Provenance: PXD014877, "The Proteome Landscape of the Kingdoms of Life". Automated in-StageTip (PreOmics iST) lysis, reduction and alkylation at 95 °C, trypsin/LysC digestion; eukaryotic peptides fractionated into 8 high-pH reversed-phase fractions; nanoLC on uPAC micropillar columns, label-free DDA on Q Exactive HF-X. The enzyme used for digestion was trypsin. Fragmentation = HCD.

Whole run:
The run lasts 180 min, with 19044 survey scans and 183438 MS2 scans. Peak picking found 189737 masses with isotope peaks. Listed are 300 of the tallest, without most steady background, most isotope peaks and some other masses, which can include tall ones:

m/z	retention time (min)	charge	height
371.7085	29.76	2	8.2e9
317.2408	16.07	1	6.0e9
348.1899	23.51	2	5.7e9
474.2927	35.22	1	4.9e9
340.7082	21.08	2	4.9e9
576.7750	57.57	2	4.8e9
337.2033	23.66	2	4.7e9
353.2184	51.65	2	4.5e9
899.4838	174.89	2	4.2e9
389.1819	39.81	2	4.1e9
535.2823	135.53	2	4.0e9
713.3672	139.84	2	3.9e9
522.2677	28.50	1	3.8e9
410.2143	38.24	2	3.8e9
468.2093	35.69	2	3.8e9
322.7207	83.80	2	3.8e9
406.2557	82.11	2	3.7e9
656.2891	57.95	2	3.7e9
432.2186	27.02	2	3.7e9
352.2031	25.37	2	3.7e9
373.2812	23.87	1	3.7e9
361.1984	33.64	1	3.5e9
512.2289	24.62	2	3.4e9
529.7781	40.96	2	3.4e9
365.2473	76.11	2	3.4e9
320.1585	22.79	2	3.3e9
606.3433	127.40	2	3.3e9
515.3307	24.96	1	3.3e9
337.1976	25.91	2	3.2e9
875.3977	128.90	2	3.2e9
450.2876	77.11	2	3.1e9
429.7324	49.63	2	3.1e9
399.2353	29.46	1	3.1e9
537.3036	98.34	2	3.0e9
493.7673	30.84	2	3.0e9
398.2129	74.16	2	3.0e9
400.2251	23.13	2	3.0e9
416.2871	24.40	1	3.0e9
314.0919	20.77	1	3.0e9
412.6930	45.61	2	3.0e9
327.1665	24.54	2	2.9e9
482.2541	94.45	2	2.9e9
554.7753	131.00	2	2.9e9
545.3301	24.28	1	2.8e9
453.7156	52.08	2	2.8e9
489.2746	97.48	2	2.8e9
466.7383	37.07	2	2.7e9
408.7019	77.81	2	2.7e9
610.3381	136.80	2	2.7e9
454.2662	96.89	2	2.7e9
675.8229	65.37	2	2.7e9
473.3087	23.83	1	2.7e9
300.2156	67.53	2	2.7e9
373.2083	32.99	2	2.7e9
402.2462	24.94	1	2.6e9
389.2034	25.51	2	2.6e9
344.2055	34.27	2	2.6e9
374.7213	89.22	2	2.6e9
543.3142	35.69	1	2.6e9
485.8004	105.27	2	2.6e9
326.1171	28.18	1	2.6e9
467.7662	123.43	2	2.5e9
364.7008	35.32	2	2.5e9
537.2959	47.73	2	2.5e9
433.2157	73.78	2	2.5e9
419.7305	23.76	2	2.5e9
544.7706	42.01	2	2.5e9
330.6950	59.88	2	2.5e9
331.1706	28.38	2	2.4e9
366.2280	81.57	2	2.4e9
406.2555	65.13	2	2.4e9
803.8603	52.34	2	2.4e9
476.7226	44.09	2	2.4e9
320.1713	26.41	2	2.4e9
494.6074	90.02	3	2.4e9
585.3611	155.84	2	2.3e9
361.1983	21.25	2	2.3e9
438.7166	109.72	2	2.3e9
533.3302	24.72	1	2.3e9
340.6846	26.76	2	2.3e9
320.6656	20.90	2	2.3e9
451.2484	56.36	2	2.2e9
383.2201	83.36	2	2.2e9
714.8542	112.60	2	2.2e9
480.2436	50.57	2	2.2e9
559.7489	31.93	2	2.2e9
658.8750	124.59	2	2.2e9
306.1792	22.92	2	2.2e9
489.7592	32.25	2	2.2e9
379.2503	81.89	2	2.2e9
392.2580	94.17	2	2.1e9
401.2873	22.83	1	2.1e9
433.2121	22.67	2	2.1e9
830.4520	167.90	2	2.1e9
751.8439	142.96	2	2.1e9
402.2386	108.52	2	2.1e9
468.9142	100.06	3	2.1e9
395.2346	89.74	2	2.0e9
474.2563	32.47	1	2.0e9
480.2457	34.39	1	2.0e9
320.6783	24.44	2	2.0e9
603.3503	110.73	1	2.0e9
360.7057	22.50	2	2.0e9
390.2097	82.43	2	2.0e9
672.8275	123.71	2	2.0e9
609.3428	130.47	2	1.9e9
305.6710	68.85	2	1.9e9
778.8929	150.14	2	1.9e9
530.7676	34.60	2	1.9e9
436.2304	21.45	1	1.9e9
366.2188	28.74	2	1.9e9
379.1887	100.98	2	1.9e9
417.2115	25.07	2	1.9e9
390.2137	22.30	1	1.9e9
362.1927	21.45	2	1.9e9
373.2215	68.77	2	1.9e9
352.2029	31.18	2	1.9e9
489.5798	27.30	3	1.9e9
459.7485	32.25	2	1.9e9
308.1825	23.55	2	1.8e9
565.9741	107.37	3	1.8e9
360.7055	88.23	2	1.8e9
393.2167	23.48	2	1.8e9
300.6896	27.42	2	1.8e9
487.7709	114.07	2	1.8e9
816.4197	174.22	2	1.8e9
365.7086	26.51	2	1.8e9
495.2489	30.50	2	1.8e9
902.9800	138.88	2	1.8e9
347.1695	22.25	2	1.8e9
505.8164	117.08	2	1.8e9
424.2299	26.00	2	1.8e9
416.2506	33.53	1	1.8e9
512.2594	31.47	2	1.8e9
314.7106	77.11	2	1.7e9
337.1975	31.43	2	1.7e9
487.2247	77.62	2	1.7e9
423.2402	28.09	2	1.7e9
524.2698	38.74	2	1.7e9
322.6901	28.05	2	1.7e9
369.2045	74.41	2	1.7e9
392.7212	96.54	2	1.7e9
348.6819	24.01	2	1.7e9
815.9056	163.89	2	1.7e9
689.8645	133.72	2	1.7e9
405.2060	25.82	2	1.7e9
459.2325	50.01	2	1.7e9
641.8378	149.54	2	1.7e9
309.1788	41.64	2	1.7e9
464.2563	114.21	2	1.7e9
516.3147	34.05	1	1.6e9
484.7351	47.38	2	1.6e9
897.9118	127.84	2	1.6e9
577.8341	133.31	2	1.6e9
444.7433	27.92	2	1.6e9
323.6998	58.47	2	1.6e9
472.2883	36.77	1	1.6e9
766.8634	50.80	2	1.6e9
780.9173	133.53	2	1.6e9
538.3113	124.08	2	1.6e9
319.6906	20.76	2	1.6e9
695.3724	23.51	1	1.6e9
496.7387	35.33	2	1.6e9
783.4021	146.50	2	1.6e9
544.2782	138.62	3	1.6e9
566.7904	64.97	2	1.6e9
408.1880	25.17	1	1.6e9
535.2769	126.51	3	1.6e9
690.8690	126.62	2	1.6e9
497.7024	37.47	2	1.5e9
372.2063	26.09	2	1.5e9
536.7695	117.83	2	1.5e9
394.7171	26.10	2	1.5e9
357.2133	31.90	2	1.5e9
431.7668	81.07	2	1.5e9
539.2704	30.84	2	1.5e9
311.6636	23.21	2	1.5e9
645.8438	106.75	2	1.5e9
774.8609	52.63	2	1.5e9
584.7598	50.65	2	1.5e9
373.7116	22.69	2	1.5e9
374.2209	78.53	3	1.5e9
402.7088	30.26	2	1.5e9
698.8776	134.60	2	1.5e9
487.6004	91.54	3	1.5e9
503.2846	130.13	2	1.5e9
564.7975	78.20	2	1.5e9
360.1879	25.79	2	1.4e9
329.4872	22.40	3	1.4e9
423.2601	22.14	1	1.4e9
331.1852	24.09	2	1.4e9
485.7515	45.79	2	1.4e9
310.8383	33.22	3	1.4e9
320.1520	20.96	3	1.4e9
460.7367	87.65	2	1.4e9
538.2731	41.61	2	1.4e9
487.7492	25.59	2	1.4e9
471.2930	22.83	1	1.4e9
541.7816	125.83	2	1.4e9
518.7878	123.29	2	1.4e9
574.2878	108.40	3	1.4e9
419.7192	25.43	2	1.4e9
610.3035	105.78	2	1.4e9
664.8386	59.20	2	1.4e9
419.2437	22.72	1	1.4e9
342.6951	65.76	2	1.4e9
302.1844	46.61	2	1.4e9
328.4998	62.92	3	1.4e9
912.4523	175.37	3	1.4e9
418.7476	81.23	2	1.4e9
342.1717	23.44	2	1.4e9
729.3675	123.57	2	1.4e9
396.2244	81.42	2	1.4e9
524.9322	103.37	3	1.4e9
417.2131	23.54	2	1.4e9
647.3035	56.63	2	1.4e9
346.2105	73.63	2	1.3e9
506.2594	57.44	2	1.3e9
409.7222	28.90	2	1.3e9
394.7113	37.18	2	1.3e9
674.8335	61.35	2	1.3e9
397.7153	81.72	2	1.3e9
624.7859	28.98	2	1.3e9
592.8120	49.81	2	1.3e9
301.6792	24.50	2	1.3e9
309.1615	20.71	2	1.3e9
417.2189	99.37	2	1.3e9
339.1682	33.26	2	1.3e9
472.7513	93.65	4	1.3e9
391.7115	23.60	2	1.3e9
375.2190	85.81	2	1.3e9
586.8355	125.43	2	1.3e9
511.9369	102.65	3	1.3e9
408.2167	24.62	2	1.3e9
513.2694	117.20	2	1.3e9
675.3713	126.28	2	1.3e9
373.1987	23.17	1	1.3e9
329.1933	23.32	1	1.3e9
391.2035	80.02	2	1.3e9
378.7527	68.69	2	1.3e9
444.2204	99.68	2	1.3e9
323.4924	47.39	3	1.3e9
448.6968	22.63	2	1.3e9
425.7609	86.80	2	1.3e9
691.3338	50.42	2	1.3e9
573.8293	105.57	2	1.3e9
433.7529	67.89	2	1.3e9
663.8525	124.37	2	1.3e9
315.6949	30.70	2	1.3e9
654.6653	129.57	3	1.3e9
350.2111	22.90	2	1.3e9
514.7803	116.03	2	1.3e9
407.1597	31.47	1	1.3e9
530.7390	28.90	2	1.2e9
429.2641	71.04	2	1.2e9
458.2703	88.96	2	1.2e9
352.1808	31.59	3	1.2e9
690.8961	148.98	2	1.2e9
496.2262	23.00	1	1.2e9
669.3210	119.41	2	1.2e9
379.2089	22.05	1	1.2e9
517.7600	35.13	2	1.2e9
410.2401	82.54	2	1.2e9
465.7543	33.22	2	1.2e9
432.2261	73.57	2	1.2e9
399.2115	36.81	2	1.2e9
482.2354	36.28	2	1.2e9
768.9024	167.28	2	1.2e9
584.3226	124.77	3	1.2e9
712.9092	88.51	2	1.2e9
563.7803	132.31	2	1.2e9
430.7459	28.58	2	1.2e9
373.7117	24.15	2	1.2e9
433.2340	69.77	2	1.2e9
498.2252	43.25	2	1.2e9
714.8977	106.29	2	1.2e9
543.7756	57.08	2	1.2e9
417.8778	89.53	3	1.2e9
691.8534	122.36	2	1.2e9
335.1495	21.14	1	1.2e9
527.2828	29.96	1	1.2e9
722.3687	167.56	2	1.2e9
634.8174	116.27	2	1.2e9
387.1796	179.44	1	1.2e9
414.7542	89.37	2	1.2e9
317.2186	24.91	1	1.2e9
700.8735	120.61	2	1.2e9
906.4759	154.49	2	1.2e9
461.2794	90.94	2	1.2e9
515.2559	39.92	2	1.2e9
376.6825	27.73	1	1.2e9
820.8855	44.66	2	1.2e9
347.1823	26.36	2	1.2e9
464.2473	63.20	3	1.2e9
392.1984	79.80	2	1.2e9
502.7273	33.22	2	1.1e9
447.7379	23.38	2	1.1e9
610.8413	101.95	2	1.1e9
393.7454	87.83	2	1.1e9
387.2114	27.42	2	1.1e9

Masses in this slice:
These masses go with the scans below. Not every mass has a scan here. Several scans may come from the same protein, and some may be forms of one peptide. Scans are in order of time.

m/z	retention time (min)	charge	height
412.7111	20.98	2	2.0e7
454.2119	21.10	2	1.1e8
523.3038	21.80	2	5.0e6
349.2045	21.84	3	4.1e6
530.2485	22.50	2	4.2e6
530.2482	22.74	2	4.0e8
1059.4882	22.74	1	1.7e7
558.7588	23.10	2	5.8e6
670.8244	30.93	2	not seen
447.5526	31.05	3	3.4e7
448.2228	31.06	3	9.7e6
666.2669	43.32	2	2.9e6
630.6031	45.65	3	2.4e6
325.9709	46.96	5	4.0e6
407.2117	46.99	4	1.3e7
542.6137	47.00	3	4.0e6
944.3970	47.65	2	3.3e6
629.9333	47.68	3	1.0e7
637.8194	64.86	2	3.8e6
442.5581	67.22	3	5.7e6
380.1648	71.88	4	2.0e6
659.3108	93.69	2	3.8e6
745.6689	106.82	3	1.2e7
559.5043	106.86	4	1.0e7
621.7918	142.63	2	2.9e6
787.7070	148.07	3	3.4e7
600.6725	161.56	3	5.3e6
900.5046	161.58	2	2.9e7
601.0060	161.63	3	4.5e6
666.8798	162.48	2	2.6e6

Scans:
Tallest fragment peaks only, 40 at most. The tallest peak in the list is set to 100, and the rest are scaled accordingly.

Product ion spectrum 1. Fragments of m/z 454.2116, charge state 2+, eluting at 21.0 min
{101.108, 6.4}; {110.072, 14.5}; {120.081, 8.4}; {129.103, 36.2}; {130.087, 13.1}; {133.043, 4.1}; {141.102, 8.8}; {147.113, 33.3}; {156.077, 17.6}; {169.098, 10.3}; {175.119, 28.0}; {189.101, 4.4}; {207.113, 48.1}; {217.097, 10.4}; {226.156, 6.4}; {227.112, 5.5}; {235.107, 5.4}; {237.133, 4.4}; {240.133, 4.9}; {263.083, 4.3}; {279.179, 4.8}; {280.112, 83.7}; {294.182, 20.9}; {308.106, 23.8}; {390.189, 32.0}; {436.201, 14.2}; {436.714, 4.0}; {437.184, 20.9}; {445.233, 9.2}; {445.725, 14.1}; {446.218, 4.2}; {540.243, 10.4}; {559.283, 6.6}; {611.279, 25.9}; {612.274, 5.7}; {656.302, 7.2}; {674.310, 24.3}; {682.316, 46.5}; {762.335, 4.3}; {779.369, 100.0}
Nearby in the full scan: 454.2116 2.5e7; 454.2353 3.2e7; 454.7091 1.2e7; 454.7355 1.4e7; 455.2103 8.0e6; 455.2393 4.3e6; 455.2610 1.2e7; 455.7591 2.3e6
Possible peptides: unknown

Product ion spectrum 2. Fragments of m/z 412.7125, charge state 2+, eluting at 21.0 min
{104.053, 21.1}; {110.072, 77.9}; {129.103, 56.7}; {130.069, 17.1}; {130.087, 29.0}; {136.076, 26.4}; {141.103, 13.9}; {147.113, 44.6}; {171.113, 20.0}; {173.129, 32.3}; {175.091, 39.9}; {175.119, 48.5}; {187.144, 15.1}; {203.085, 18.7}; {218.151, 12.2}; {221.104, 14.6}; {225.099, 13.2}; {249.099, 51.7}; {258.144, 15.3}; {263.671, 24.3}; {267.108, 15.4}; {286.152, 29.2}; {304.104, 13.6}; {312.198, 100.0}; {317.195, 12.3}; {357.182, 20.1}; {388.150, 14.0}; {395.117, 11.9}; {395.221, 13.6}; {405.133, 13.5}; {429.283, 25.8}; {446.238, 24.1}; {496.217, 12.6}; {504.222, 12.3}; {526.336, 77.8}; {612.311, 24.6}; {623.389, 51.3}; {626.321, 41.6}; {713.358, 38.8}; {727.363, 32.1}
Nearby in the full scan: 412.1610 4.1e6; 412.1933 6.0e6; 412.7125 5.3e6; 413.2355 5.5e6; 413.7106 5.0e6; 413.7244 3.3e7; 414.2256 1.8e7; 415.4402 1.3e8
Possible peptides: {"PTSTYQK": "highly likely, 95%"}
Source protein: Src substrate protein p85 (CTTN1, Q01406)
Identified fragments: y1-H2O at 129.103; y1-NH3 at 130.087; immonium Y at 136.076; y1 at 147.113; a2 at 171.113; a3 at 258.144; y5 at 626.321; y6 at 727.363

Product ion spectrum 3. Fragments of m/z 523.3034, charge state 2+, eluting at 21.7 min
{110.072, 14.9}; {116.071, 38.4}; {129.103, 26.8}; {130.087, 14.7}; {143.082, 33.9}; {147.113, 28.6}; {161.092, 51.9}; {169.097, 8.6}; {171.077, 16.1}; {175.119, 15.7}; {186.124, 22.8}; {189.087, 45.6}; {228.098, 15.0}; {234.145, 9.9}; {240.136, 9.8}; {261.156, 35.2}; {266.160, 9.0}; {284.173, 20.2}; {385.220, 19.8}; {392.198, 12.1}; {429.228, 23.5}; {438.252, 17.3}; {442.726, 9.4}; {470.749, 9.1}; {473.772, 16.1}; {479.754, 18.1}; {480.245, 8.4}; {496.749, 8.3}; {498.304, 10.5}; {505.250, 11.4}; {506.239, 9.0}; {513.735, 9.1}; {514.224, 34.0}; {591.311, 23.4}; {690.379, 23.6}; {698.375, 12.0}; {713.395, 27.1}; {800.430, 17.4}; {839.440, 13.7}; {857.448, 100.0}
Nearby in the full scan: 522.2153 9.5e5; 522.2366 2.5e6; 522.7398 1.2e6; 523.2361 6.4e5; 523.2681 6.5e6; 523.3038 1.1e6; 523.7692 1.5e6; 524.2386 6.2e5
Possible peptides: {"VAK[Carbamidomethyl]VTGGAASK": "highly likely, 90%"}
Source protein: Large ribosomal subunit protein uL29 (RPL35, Q98TF7)
Identified fragments: y1-H2O at 129.103; y1-NH3 at 130.087; y1 at 147.113; y2 at 234.145; y9++ at 438.252; y10++ at 473.772; y7 at 591.311; y8 at 690.379

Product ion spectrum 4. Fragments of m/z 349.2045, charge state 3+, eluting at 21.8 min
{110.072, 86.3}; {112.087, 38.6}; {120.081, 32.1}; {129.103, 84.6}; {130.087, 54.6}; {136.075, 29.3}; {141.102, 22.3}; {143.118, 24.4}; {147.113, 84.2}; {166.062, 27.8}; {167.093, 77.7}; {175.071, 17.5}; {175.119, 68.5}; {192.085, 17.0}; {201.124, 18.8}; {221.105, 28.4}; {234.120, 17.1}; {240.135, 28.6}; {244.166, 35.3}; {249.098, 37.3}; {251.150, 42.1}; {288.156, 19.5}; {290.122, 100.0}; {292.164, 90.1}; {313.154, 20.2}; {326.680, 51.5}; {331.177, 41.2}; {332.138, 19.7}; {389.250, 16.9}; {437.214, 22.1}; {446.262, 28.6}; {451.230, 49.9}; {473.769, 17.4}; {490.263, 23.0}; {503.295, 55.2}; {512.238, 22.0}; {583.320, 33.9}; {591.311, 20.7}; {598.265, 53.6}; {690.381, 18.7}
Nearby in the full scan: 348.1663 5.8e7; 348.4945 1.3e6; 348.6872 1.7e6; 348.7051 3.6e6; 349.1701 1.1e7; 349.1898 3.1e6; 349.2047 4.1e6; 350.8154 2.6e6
Same neutral mass as scan 3, at another charge and at about the same time. Recurring here: scan 3's y1, y7, y8 and y10++.
Possible peptides: {"VAK[Carbamidomethyl]VTGGAASK": "more likely than not, 70%"}
Source protein: Large ribosomal subunit protein uL29 (RPL35, Q98TF7), if the peptide is right
Identified fragments: y1-H2O at 129.103; y1-NH3 at 130.087; a2 at 143.118; y1 at 147.113; y3-NH3 at 288.156; y10++ at 473.769; y6 at 490.263; y7 at 591.311; y8 at 690.381

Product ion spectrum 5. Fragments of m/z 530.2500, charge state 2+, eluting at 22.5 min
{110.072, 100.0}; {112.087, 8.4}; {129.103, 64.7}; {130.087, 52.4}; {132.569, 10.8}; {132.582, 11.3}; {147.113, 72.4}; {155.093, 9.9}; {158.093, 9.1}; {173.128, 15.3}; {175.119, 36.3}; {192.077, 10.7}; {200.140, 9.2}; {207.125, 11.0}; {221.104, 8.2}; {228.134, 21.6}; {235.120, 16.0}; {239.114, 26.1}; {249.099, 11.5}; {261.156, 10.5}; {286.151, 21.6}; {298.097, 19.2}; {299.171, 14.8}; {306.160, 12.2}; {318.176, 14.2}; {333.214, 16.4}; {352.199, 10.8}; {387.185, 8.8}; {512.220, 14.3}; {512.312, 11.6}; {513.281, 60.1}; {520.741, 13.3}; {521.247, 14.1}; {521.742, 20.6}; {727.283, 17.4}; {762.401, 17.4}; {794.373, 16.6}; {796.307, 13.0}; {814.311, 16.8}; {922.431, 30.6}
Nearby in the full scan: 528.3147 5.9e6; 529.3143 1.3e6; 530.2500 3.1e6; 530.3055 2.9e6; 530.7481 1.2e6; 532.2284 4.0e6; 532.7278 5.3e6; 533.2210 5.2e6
Possible peptides: {"HC[Carbamidomethyl]SQVDSVK": "almost certain, 99%"}
Source protein: Src substrate protein p85 (CTTN1, Q01406)
Identified fragments: immonium H at 110.072; y1-H2O at 129.103; y1-NH3 at 130.087; y1 at 147.113; internal QV-CO at 200.140; internal QV at 228.134; b2 at 298.097; y3 at 333.214; precursor-H2O++ at 521.247; b6 at 727.283; y7 at 762.401; b7-H2O at 796.307; b7 at 814.311; y8 at 922.431

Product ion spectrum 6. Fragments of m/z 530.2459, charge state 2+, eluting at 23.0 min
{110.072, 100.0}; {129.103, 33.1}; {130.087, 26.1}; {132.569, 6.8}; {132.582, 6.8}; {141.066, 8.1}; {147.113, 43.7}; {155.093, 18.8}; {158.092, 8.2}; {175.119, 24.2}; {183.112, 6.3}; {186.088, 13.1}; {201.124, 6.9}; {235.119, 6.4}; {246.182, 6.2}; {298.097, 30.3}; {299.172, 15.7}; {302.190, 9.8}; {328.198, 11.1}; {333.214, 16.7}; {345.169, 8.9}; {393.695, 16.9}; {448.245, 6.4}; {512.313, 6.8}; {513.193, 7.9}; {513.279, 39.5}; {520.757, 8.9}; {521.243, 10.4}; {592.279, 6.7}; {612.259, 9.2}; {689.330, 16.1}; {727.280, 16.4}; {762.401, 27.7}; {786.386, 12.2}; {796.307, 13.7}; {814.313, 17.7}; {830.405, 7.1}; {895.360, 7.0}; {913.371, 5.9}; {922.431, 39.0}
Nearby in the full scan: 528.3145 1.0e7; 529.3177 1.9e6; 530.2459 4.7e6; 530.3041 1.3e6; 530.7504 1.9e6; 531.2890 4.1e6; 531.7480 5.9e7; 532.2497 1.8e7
Same precursor as scan 5. The peaks in common include that scan's b2, b6, b7, y1, y3, y7 and y8.
Possible peptides: {"HC[Carbamidomethyl]SQVDSVK": "almost certain, 99%"}
Source protein: Src substrate protein p85 (CTTN1, Q01406)
Identified fragments: immonium H at 110.072; y1-H2O at 129.103; y1-NH3 at 130.087; y1 at 147.113; y2 at 246.182; b2 at 298.097; y3 at 333.214; y4 at 448.245; b4 at 513.193; precursor-H2O++ at 521.243; b5 at 612.259; b6 at 727.280; y7 at 762.401; b7-H2O at 796.307; b7 at 814.313; y8 at 922.431

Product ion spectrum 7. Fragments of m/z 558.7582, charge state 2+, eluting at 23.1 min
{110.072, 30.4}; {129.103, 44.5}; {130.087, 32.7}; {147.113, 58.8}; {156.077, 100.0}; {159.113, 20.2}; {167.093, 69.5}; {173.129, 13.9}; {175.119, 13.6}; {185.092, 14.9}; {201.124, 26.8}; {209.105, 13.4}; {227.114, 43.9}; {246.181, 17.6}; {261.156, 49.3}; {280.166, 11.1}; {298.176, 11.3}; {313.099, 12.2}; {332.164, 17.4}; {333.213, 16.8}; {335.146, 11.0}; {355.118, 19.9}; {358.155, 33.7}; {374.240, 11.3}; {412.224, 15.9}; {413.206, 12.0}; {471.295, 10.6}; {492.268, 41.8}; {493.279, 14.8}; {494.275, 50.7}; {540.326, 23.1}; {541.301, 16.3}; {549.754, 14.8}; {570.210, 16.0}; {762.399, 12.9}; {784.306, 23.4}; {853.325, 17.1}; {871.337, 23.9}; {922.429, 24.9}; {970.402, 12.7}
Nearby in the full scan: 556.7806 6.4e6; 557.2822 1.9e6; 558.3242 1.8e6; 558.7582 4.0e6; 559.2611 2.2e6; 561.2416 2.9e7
Against scan 5, the neutral mass is about 57.02 Da heavier. Recurring here: that scan's y1, y3, y7 and y8. Shifted by that mass: that scan's b2 to 355.118, b6 to 784.306, b7 to 871.337.
Possible peptides: {"H[Carbamidomethyl]C[Carbamidomethyl]SQVDSVK": "more likely than not, 75%", "[Carbamidomethyl]-HC[Carbamidomethyl]SQVDSVK": "less likely, 15%"}
Positional isomers that this scan does not fully resolve.
Source protein: Src substrate protein p85 (CTTN1, Q01406)
Identified fragments for the first candidate: immonium H at 110.072; y1-H2O at 129.103; y1-NH3 at 130.087; y1 at 147.113; a1 at 167.093; y2 at 246.181; y3 at 333.213; b5++ at 335.146; b2 at 355.118; precursor-H2O++ at 549.754; b4 at 570.210; y7 at 762.399; b6 at 784.306; b7-H2O at 853.325; b7 at 871.337; y8 at 922.429; b8 at 970.402

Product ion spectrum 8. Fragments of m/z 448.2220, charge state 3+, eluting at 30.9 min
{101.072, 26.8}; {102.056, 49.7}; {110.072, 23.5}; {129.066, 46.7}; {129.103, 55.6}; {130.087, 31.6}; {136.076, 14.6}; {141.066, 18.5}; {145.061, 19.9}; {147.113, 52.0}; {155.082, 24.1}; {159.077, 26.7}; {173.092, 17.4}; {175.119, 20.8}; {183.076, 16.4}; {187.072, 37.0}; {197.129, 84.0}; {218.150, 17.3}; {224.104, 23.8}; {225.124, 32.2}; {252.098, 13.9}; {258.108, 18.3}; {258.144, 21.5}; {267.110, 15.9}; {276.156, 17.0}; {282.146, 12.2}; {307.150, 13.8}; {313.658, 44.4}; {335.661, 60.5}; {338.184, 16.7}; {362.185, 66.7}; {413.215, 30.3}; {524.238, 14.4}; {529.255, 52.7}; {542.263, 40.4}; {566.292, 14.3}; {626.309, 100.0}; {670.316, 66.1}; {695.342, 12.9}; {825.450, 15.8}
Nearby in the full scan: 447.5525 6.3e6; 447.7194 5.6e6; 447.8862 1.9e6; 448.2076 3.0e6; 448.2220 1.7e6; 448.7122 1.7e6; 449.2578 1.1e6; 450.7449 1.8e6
Possible peptides: {"KEAKESQEHEK": "more likely than not, 80%"}
Identified fragments: immonium Q at 101.072; immonium E at 102.056; immonium H at 110.072; y1-H2O at 129.103; y1-NH3 at 130.087; y1 at 147.113; b2 at 258.144; y2 at 276.156; y5++ at 335.661; y3 at 413.215; y4 at 542.263; y5 at 670.316

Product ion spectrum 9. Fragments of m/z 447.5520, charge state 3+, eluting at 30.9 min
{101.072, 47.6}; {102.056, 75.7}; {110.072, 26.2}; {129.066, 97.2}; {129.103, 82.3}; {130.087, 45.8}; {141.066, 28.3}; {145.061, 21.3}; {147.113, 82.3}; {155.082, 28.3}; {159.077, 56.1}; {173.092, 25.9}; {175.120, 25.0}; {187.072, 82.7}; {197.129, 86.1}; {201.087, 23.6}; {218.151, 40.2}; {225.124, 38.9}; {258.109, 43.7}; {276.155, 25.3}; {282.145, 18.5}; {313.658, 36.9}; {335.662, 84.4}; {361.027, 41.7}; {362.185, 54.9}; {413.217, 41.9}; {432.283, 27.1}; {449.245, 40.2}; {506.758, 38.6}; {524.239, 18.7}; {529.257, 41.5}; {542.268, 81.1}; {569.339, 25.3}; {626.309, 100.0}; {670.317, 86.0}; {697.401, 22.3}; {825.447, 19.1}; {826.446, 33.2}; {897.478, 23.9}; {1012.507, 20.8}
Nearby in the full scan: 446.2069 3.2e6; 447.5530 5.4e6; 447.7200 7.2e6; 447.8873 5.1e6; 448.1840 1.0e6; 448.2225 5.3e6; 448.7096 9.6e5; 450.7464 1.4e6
Possible peptides: {"AGEADAEQHTLAK": "almost certain, 99%"}
Source protein: G2/mitotic-specific cyclin-B2 (CCNB2, P29332)
Identified fragments: a2 at 101.072; immonium E at 102.056; immonium H at 110.072; b2 at 129.066; y1-H2O at 129.103; y1-NH3 at 130.087; y1 at 147.113; internal GE-CO at 159.077; internal EA-CO at 173.092; internal GE at 187.072; internal EA at 201.087; y2 at 218.151; b3 at 258.109; y4 at 432.283; y8++ at 449.245; y9++ at 506.758; y5 at 569.339; y12-H2O++ at 626.309; y6 at 697.401; y7 at 826.446; y8 at 897.478; y9 at 1012.507

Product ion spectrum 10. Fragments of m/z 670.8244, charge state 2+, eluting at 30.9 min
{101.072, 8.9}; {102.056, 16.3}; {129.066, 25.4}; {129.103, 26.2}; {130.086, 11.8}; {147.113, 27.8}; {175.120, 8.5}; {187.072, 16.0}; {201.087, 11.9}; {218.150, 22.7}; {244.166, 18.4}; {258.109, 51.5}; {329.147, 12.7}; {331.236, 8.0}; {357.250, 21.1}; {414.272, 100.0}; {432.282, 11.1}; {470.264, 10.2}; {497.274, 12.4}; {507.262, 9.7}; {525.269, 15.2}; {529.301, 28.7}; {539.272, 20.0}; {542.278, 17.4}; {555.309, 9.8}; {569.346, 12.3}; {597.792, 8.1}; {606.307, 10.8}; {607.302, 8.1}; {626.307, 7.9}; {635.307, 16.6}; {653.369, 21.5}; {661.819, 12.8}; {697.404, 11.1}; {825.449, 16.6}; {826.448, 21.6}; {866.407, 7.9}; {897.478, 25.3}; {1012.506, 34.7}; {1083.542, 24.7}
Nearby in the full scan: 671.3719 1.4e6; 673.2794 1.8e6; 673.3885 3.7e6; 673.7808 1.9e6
Same neutral mass as scan 9, in a different charge state and at about the same time. Recurring here: scan 9's y1, y2, y4, y5, y6, y7, y8 and y9.
Possible peptides: {"AGEADAEQHTLAK": "almost certain, 99%"}
Source protein: G2/mitotic-specific cyclin-B2 (CCNB2, P29332)
Identified fragments: a2 at 101.072; immonium E at 102.056; b2 at 129.066; y1-H2O at 129.103; y1-NH3 at 130.086; y1 at 147.113; internal GE at 187.072; internal EA at 201.087; y2 at 218.150; b3 at 258.109; b4 at 329.147; y3 at 331.236; y4-H2O at 414.272; y4 at 432.282; y10++ at 542.278; y5 at 569.346; y11-H2O++ at 597.792; y12-H2O++ at 626.307; y12++ at 635.307; precursor-H2O++ at 661.819; y6 at 697.404; y7 at 826.448; y8 at 897.478; y9 at 1012.506; y10 at 1083.542

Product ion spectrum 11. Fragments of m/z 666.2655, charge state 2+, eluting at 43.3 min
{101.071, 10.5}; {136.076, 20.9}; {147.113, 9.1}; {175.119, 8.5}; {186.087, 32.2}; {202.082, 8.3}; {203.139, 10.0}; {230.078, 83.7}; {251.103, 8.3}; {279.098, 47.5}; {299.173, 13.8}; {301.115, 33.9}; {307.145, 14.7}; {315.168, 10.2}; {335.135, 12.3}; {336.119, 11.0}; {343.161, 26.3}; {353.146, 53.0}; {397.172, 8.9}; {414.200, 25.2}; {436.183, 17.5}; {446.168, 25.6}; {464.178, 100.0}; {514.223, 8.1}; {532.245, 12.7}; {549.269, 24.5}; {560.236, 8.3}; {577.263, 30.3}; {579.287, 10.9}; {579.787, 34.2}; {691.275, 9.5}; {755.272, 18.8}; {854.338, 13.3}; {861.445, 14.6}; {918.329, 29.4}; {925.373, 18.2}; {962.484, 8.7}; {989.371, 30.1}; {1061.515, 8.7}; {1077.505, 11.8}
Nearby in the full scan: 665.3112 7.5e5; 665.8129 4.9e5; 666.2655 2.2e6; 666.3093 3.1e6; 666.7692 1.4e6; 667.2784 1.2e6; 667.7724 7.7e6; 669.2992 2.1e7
Possible peptides: {"DNIAYGM[Oxidation]EDC[Carbamidomethyl]K": "almost certain, 99%"}
Source protein: Transporter associated with antigen presentation 2 (TAP2, F5CST5)
Identified fragments: immonium Y at 136.076; y1 at 147.113; a2 at 202.082; b2 at 230.078; internal NIA at 299.173; y2 at 307.145; a3 at 315.168; b3 at 343.161; b4-NH3 at 397.172; b4 at 414.200; a5 at 549.269; b5-NH3 at 560.236; b5 at 577.263; y6-CH4SO at 691.275; y6 at 755.272; y7-CH4SO at 854.338; y7 at 918.329; y8-CH4SO at 925.373; y8 at 989.371

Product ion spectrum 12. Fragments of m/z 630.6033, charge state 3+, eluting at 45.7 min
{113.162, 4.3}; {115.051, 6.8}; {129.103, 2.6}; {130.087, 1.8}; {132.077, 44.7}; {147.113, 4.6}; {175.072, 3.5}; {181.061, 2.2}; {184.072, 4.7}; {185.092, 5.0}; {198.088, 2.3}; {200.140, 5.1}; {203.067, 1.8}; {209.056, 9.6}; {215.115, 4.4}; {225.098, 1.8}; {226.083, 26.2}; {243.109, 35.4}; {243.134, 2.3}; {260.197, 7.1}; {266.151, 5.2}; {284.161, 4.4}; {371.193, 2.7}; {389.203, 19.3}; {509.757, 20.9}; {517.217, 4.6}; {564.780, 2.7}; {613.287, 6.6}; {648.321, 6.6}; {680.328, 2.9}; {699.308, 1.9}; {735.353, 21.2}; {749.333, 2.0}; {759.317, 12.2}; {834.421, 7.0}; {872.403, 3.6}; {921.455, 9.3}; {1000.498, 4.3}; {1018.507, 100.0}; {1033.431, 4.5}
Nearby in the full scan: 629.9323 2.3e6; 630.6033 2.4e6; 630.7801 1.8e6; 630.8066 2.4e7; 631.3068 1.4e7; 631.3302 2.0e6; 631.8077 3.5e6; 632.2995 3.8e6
Possible peptides: {"N[Deamidated]SSTTYSAEHEPESGYK selected as M+2": "more likely than not, 70%"}
Source protein: Src substrate protein p85 (CTTN1, Q01406), if the peptide is right
Identified fragments: y1-H2O at 129.103; y1-NH3 at 130.087; y1 at 147.113; a2 at 175.072; b2 at 203.067; y6 at 680.328; y13++ at 749.333

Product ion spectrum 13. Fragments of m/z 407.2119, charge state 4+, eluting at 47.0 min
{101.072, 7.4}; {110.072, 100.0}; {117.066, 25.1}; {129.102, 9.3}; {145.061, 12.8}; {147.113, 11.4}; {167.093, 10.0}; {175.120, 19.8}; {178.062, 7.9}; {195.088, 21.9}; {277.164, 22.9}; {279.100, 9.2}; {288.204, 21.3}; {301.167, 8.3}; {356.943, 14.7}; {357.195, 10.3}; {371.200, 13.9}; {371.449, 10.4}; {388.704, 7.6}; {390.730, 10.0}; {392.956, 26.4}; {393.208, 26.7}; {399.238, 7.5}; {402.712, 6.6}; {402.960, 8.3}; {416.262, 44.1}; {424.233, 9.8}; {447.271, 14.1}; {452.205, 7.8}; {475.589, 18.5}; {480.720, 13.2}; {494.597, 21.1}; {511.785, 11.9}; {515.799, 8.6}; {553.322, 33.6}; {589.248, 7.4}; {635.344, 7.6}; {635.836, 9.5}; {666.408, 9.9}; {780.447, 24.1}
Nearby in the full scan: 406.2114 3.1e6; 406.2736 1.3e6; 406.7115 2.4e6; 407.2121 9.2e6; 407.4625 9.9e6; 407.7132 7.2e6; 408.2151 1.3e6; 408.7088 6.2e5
Possible peptides: {"GSGHQEHINIHQLR": "almost certain, 99%"}
Source protein: Src substrate protein p85 (CTTN1, Q01406)
Identified fragments: immonium Q at 101.072; immonium H at 110.072; a2 at 117.066; b2 at 145.061; internal GH-CO at 167.093; y1 at 175.120; internal GH at 195.088; y4++ at 277.164; y2 at 288.204; y11++++ at 356.943; y11++++ isotope at 357.195; y12++++ at 371.200; y12++++ isotope at 371.449; y6++ at 390.730; y13++++ at 392.956; y13++++ isotope at 393.208; y3-NH3 at 399.238; precursor-H2O++++ at 402.712; precursor-NH3++++ at 402.960; y3 at 416.262; y7++ at 447.271; y11+++ at 475.589; b9++ at 480.720; y12+++ at 494.597; y8++ at 515.799; y4 at 553.322; y10-H2O++ at 635.344; y10-NH3++ at 635.836; y5 at 666.408; y6 at 780.447

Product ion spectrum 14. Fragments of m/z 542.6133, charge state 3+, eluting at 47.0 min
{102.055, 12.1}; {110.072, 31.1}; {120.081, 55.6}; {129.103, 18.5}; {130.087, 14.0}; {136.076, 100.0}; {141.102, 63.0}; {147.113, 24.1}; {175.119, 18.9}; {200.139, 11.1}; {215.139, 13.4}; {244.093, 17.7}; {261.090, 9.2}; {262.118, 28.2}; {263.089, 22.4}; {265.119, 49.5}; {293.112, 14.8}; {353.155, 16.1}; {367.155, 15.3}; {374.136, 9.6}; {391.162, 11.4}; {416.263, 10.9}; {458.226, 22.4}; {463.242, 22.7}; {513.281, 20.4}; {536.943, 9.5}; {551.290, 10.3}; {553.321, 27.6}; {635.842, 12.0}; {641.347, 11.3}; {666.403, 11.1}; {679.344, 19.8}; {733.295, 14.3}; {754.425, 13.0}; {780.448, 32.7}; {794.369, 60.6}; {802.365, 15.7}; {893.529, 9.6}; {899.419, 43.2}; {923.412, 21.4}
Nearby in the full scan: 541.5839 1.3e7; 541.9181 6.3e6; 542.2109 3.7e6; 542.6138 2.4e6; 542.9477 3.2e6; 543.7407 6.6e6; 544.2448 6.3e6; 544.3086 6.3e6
Same neutral mass as scan 13, at another charge and at about the same time. Shared peaks include scan 13's y1, y3, y4, y5 and y6.
Possible peptides: {"GSGHQEHINIHQLR": "highly likely, 90%"}
Source protein: Src substrate protein p85 (CTTN1, Q01406)
Identified fragments: immonium E at 102.055; immonium H at 110.072; y1 at 175.119; b7++ at 367.155; y3 at 416.263; precursor-NH3+++ at 536.943; y4 at 553.321; y10-NH3++ at 635.842; y5 at 666.403; b7 at 733.295; y6 at 780.448; y7 at 893.529

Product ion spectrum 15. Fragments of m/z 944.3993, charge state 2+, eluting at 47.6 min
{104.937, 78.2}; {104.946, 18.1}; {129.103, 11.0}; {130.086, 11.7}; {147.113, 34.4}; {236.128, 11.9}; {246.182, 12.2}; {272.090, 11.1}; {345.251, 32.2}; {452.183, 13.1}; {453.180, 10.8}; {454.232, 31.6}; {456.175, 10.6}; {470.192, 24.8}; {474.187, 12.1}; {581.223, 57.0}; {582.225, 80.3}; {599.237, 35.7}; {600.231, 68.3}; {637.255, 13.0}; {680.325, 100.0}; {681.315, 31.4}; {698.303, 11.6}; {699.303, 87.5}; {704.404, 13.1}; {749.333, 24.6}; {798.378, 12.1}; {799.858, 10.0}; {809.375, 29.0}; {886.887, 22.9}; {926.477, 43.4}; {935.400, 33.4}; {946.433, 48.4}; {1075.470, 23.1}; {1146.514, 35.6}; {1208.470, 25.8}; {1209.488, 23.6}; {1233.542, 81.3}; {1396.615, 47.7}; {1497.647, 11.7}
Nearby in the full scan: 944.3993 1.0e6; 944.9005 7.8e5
Possible peptides: {"N[Deamidated]SSTTYSAEHEPESGYK": "highly likely, 90%"}
Source protein: Src substrate protein p85 (CTTN1, Q01406)
Identified fragments: y1-H2O at 129.103; y1-NH3 at 130.086; y1 at 147.113; b3-H2O at 272.090; y4 at 454.232; b5-H2O at 474.187; b6-H2O at 637.255; y6 at 680.325; y13++ at 749.333; y14++ at 799.858; y7 at 809.375; y16++ at 886.887; precursor-H2O++ at 935.400; y8 at 946.433; y9 at 1075.470; y10 at 1146.514; b11 at 1208.470; y11 at 1233.542; y12 at 1396.615; y13 at 1497.647

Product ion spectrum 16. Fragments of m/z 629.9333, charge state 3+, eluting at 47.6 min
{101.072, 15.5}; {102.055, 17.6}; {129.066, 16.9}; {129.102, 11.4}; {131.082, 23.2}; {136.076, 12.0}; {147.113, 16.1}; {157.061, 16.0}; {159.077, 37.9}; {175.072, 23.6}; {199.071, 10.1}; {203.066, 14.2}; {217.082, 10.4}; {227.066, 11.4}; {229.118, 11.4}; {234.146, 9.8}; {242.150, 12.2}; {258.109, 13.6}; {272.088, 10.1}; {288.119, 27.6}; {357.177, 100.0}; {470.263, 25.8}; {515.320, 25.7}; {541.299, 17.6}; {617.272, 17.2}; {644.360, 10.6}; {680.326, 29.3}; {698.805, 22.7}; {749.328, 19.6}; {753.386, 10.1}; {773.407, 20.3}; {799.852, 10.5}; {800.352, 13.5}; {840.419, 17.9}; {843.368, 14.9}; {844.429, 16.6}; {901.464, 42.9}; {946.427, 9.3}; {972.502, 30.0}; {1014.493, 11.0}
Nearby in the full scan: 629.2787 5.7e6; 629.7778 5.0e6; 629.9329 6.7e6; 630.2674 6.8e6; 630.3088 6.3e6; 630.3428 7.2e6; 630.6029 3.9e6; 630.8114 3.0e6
The same neutral mass as scan 15, in a different charge state and at about the same time. Recurring here: that scan's y1, y6, y8, y13++ and y14++.
Possible peptides: {"N[Deamidated]SSTTYSAEHEPESGYK": "highly likely, 90%"}
Source protein: Src substrate protein p85 (CTTN1, Q01406)
Identified fragments: immonium E at 102.055; y1-H2O at 129.102; immonium Y at 136.076; y1 at 147.113; a2 at 175.072; b2 at 203.066; b3-H2O at 272.088; internal SAE at 288.119; y11++ at 617.272; y6 at 680.326; y12++ at 698.805; y13++ at 749.328; y14++ at 799.852; y14++ isotope at 800.352; y15++ at 843.368; y8 at 946.427

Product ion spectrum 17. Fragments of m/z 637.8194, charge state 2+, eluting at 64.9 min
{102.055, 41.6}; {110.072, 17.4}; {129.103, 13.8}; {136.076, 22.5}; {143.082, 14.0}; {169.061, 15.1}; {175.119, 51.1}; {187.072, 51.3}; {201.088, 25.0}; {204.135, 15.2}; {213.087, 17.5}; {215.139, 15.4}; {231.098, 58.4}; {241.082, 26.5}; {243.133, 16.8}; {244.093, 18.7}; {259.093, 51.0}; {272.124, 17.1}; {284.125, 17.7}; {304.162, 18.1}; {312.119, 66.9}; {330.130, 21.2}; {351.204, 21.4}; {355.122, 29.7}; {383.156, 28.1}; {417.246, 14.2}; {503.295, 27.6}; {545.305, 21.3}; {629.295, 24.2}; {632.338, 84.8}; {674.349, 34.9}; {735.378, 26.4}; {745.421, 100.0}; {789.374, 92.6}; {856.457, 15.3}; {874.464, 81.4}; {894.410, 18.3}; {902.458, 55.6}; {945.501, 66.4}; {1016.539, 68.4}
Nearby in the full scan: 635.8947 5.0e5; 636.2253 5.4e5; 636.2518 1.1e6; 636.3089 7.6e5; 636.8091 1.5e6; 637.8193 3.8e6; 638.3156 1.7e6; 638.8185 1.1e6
Possible peptides: {"EEAAEIEQTVR": "highly likely, 90%"}
Source protein: DNA polymerase lambda (Poll, Q9QXE2, Mus musculus)
Identified fragments: a1 at 102.055; internal AA at 143.082; y1 at 175.119; internal EA at 201.088; internal EI-CO at 215.139; a2 at 231.098; b2-H2O at 241.082; internal EI at 243.133; b2 at 259.093; internal EAA at 272.124; b3-H2O at 312.119; b3 at 330.130; b4-H2O at 383.156; y4 at 503.295; y5 at 632.338; y6 at 745.421; y7-H2O at 856.457; y7 at 874.464; y8 at 945.501; y9 at 1016.539
Another precursor seems to contribute: EGGELDEQLER, 2+, precursor 637.80. Ions: b2 at 187.072; b3 at 244.093; y2 at 304.162; y3 at 417.246; y4 at 545.305; y5 at 674.349; y6 at 789.374; y7 at 902.458

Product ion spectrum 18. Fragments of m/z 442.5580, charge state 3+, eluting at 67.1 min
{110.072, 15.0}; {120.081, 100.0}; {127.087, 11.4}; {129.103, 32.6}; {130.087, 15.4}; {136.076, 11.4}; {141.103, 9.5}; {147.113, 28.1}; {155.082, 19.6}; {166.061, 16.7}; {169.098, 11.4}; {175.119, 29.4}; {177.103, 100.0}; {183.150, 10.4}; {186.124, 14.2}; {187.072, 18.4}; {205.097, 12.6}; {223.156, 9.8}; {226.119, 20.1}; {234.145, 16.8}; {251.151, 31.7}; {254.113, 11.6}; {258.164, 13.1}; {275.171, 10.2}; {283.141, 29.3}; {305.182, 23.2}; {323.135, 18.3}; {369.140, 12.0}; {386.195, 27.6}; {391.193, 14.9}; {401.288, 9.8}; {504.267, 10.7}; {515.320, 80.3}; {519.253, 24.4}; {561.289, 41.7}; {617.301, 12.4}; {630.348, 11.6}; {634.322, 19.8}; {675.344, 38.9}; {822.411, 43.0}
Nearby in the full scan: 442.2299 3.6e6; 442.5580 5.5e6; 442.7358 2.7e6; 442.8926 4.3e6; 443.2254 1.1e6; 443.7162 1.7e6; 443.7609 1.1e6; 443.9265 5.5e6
Possible peptides: {"GFGGK[Carbamidomethyl]FGVQTDR": "more likely than not, 70%"}
Source protein: Src substrate protein p85 (CTTN1, Q01406) (or a close relative), if the peptide is right
Identified fragments: immonium F at 120.081; y1 at 175.119; a2 at 177.103; b2 at 205.097; y3 at 391.193; y8++ at 504.267; y4 at 519.253; y10++ at 561.289; y6 at 675.344; y7 at 822.411

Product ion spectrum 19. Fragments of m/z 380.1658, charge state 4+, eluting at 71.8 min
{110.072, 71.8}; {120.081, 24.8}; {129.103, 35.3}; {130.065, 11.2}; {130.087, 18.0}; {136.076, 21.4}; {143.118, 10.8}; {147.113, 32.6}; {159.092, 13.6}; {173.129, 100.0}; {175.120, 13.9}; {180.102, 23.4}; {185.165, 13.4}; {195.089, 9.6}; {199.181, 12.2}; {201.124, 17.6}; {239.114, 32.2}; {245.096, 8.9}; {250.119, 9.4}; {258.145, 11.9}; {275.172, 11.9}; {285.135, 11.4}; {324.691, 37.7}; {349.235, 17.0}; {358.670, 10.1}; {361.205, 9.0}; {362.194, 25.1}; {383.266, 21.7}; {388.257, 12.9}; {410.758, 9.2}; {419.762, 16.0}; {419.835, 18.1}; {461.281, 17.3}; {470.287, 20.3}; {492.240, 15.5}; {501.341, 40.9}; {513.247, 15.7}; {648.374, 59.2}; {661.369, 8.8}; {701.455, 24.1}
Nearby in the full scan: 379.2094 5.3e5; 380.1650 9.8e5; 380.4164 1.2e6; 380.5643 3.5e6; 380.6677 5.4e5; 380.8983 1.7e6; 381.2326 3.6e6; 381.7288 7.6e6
Possible peptides: {"LFHEC[Carbamidomethyl]DSHMWR": "almost certain, 99%"}
Source protein: Xylosyltransferase 2 (XYLT2, Q9H1B5, Homo sapiens)
Identified fragments: immonium H at 110.072; immonium F at 120.081; immonium W at 159.092; y1 at 175.120; y5++ at 358.670; y9+++ at 419.835; y3 at 492.240

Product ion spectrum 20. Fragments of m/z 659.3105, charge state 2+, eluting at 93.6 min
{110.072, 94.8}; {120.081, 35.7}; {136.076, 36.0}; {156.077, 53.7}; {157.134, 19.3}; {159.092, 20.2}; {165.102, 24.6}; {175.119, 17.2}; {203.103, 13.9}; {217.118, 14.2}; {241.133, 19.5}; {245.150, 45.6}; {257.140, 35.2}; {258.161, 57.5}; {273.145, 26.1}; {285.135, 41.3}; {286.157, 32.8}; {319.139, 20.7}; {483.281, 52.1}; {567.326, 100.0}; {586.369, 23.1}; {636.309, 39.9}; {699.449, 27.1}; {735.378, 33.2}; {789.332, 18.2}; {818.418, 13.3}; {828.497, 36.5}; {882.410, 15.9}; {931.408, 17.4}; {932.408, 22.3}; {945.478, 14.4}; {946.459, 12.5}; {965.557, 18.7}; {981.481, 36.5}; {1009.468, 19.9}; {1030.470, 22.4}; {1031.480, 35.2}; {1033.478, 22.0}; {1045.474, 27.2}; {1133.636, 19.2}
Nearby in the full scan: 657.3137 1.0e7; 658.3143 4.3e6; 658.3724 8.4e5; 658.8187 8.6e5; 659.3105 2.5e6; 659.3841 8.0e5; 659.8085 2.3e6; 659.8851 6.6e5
Possible peptides: {"HFSISGC[Carbamidomethyl]PLYH": "highly likely, 90%"}
Source protein: Histone acetyltransferase KAT7 (KAT7, O95251, Homo sapiens)
Identified fragments: immonium H at 110.072; immonium F at 120.081; immonium Y at 136.076; y1 at 156.077; a2 at 257.140; b2 at 285.135; y2 at 319.139; b7 at 789.332; y8 at 946.459; y9 at 1033.478

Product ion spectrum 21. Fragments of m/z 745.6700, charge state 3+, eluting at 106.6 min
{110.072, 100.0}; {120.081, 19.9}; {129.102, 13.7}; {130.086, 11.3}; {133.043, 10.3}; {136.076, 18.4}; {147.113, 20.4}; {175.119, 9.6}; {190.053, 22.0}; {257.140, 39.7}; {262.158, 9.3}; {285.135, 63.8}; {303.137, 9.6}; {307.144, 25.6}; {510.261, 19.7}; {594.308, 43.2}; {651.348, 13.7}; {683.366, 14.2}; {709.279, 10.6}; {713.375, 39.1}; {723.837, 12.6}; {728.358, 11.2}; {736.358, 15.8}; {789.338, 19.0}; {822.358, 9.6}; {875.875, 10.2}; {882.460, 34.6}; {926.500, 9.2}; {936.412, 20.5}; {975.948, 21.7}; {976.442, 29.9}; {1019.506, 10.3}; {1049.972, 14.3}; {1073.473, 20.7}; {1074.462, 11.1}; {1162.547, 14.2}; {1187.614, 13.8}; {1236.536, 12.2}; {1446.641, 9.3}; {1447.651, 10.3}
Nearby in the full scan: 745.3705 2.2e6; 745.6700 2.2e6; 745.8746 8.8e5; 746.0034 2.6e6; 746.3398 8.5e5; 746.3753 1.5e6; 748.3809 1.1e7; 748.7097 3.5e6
Against scan 20, this peptide measures about 917.38 Da heavier. Recurring here: that scan's b2 and b7. Moved by the same mass: that scan's y1 to 1073.473 (y9 here), y2 to 1236.536 (y10 here).
Possible peptides: {"HFSISGC[Carbamidomethyl]PLYHNLSADEC[Carbamidomethyl]K": "almost certain, 99%"}
Source protein: Histone acetyltransferase KAT7 (KAT7, O95251, Homo sapiens)
Identified fragments: immonium H at 110.072; immonium F at 120.081; y1-H2O at 129.102; y1-NH3 at 130.086; immonium C(cam) at 133.043; immonium Y at 136.076; y1 at 147.113; a2 at 257.140; b2 at 285.135; y2 at 307.144; y6 at 709.279; y12++ at 723.837; b7 at 789.338; y7 at 822.358; y15++ at 875.875; y8 at 936.412; y17++ at 975.948; y17++ isotope at 976.442; y9 at 1073.473; b10 at 1162.547; y10 at 1236.536

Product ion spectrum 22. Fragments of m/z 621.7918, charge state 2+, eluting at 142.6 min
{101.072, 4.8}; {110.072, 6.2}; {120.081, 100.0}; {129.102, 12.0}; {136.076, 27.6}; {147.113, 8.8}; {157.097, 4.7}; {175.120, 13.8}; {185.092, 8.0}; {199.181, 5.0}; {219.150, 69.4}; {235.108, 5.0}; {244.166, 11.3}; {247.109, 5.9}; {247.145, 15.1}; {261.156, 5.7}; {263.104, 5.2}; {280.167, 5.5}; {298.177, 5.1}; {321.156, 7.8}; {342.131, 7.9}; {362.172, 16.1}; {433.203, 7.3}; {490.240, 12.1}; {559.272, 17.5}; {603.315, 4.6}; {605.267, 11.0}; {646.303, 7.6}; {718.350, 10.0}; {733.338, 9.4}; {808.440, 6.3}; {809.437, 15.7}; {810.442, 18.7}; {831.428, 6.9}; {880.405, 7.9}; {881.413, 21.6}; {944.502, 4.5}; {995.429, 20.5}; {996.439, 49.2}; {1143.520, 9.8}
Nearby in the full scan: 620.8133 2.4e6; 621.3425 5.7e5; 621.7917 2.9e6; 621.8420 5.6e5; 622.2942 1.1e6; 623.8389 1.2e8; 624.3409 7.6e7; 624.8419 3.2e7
Possible peptides: {"VFDYLDWER": "almost certain, 99%"}
Source protein: Transporter associated with antigen presentation 2 (TAP2, F5CST5)
Identified fragments: immonium F at 120.081; immonium Y at 136.076; y1 at 175.120; a2 at 219.150; internal FD-CO at 235.108; b2 at 247.145; internal FD at 263.104; b3 at 362.172; y3 at 490.240; y4 at 605.267; y5 at 718.350; y6 at 881.413; y7 at 996.439; y8 at 1143.520

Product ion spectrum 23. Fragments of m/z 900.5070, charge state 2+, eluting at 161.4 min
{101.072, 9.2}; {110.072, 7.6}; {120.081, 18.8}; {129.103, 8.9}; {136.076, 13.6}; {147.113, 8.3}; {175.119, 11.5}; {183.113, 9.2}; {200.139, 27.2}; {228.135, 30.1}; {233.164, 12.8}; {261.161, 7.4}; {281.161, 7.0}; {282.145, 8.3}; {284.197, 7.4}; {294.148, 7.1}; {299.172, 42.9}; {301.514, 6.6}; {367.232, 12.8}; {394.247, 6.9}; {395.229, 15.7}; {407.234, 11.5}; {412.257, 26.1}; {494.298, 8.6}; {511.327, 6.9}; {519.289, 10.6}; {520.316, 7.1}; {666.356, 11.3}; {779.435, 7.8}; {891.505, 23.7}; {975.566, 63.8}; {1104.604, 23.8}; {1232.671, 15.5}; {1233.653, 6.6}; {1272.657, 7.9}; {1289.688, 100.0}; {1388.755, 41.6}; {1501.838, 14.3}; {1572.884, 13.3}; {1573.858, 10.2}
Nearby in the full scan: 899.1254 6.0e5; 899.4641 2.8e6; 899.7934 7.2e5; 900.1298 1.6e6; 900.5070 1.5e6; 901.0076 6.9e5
Possible peptides: {"QVALVGQEPVLFSGSIR": "almost certain, 99%"}
Source protein: Transporter associated with antigen presentation 2 (TAP2, F5CST5)
Identified fragments: a1 at 101.072; immonium F at 120.081; y1 at 175.119; a2 at 200.139; b2 at 228.135; internal LF-CO at 233.164; internal LF at 261.161; b3-H2O at 281.161; b3-NH3 at 282.145; internal VAL at 284.197; b3 at 299.172; b4-H2O at 394.247; b4-NH3 at 395.229; b4 at 412.257; b5-NH3 at 494.298; b5 at 511.327; y5 at 519.289; y6 at 666.356; y7 at 779.435; precursor-H2O++ at 891.505; y9 at 975.566; y10 at 1104.604; y11 at 1232.671; y12-NH3 at 1272.657; y12 at 1289.688; y13 at 1388.755; y14 at 1501.838; y15 at 1572.884

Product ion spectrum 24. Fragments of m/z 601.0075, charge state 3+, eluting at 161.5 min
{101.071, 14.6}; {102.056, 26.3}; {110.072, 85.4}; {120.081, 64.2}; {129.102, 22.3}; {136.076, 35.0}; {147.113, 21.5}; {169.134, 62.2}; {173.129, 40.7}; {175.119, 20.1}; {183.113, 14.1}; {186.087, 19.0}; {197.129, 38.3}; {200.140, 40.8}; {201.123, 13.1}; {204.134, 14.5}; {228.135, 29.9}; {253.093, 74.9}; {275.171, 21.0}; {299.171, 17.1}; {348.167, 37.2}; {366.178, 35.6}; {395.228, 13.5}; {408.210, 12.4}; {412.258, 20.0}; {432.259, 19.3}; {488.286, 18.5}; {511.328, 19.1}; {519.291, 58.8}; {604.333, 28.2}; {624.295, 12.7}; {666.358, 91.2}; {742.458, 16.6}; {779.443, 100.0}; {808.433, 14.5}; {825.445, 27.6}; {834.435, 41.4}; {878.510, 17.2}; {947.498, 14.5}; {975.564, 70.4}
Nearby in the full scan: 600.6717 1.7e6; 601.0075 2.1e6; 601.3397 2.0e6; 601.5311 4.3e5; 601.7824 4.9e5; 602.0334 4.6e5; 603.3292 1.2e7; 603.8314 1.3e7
Possible peptides: {"QVALVGQEPVLFSGSIR selected as M+1": "almost certain, 99%"}
Source protein: Transporter associated with antigen presentation 2 (TAP2, F5CST5)
Identified fragments: a1 at 101.071; immonium E at 102.056; immonium F at 120.081; internal PV-CO at 169.134; internal SI-CO at 173.129; y1 at 175.119; internal SI-H2O at 183.113; internal GQ at 186.087; internal PV at 197.129; a2 at 200.140; internal SI at 201.123; b2 at 228.135; b3 at 299.171; b4-NH3 at 395.228; b4 at 412.258; y4 at 432.259; y9++ at 488.286; b5 at 511.328; y5 at 519.291; y6 at 666.358; y7 at 779.443; b8 at 825.445; y8 at 878.510; y9 at 975.564

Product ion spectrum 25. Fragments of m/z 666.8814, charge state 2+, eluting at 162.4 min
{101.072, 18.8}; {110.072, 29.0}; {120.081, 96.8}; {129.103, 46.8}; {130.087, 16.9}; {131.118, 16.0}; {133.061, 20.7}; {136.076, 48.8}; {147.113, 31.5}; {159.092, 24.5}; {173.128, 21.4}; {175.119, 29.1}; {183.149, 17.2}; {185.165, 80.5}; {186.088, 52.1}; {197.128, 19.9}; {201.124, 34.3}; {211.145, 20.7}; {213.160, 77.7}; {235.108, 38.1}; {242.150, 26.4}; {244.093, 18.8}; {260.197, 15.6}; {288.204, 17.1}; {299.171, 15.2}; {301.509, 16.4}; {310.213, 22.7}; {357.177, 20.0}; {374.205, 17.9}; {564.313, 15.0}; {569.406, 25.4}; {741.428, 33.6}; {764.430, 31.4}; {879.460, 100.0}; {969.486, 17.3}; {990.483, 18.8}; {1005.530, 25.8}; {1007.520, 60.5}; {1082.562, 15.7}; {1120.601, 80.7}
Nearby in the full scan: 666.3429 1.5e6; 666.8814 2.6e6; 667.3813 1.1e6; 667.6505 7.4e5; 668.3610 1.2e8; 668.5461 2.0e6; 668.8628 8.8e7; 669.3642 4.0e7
Possible peptides: {"LVLQDVTFELR": "almost certain, 99%"}
Source protein: Transporter associated with antigen presentation 2 (TAP2, F5CST5)
Identified fragments: immonium Q at 101.072; immonium F at 120.081; internal VT-CO at 173.128; y1 at 175.119; a2 at 185.165; internal VT at 201.124; b2 at 213.160; internal LQ at 242.150; internal QD at 244.093; y2 at 288.204; internal LQD at 357.177; y6-NH3++ at 374.205; y4 at 564.313; y6 at 764.430; y7 at 879.460; y8-NH3 at 990.483; y8 at 1007.520; y9 at 1120.601

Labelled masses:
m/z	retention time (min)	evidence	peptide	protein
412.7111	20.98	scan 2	PTSTYQK	CTTN1
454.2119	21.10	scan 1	unassigned	-
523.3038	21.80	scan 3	VAK[Carbamidomethyl]VTGGAASK	RPL35
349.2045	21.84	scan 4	VAK[Carbamidomethyl]VTGGAASK (uncertain)	RPL35, if the peptide is right
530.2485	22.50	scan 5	HC[Carbamidomethyl]SQVDSVK	CTTN1
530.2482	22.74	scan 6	HC[Carbamidomethyl]SQVDSVK	CTTN1
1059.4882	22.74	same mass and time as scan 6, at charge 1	HC[Carbamidomethyl]SQVDSVK	CTTN1
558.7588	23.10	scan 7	H[Carbamidomethyl]C[Carbamidomethyl]SQVDSVK (site uncertain)	CTTN1
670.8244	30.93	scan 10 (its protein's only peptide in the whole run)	AGEADAEQHTLAK	CCNB2 (rests on one peptide)
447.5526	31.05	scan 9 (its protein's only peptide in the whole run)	AGEADAEQHTLAK	CCNB2 (rests on one peptide)
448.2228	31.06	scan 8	KEAKESQEHEK (uncertain)	-
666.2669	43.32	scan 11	DNIAYGM[Oxidation]EDC[Carbamidomethyl]K	TAP2
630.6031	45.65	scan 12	N[Deamidated]SSTTYSAEHEPESGYK selected as M+2 (uncertain)	CTTN1, if the peptide is right
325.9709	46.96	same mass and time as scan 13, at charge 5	GSGHQEHINIHQLR	CTTN1
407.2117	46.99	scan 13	GSGHQEHINIHQLR	CTTN1
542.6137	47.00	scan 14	GSGHQEHINIHQLR	CTTN1
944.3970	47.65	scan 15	N[Deamidated]SSTTYSAEHEPESGYK	CTTN1
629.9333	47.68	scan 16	N[Deamidated]SSTTYSAEHEPESGYK	CTTN1
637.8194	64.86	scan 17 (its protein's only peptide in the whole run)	EEAAEIEQTVR	Poll (rests on one peptide)
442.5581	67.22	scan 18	GFGGK[Carbamidomethyl]FGVQTDR (uncertain)	CTTN1 (or a close relative), if the peptide is right
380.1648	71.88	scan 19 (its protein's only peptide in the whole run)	LFHEC[Carbamidomethyl]DSHMWR	XYLT2 (rests on one peptide)
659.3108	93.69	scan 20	HFSISGC[Carbamidomethyl]PLYH	KAT7
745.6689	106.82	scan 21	HFSISGC[Carbamidomethyl]PLYHNLSADEC[Carbamidomethyl]K	KAT7
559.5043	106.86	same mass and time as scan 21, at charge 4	HFSISGC[Carbamidomethyl]PLYHNLSADEC[Carbamidomethyl]K	KAT7
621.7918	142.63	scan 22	VFDYLDWER	TAP2
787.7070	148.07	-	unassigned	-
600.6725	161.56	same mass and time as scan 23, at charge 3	QVALVGQEPVLFSGSIR	TAP2
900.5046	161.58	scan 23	QVALVGQEPVLFSGSIR	TAP2
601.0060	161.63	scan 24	QVALVGQEPVLFSGSIR selected as M+1	TAP2
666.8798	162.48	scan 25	LVLQDVTFELR	TAP2

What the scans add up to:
- Scans 2, 5, 6, 7, 13, 14, 15 and 16: 4 peptides of Src substrate protein p85 (CTTN1, Q01406). These scans cover residues 55-68, 120-128, 339-345 and 444-460 of its 563 residues. Scans 12 and 18 may belong here too.
- Scans 11, 22, 23, 24 and 25: 4 peptides of Transporter associated with antigen presentation 2 (TAP2, F5CST5). These scans cover residues 441-449, 482-492 and 543-570 of its 701 residues.
- Scans 20 and 21: 2 peptides of Histone acetyltransferase KAT7 (KAT7, O95251, Homo sapiens). These scans cover residues 203-221 of its 611 residues.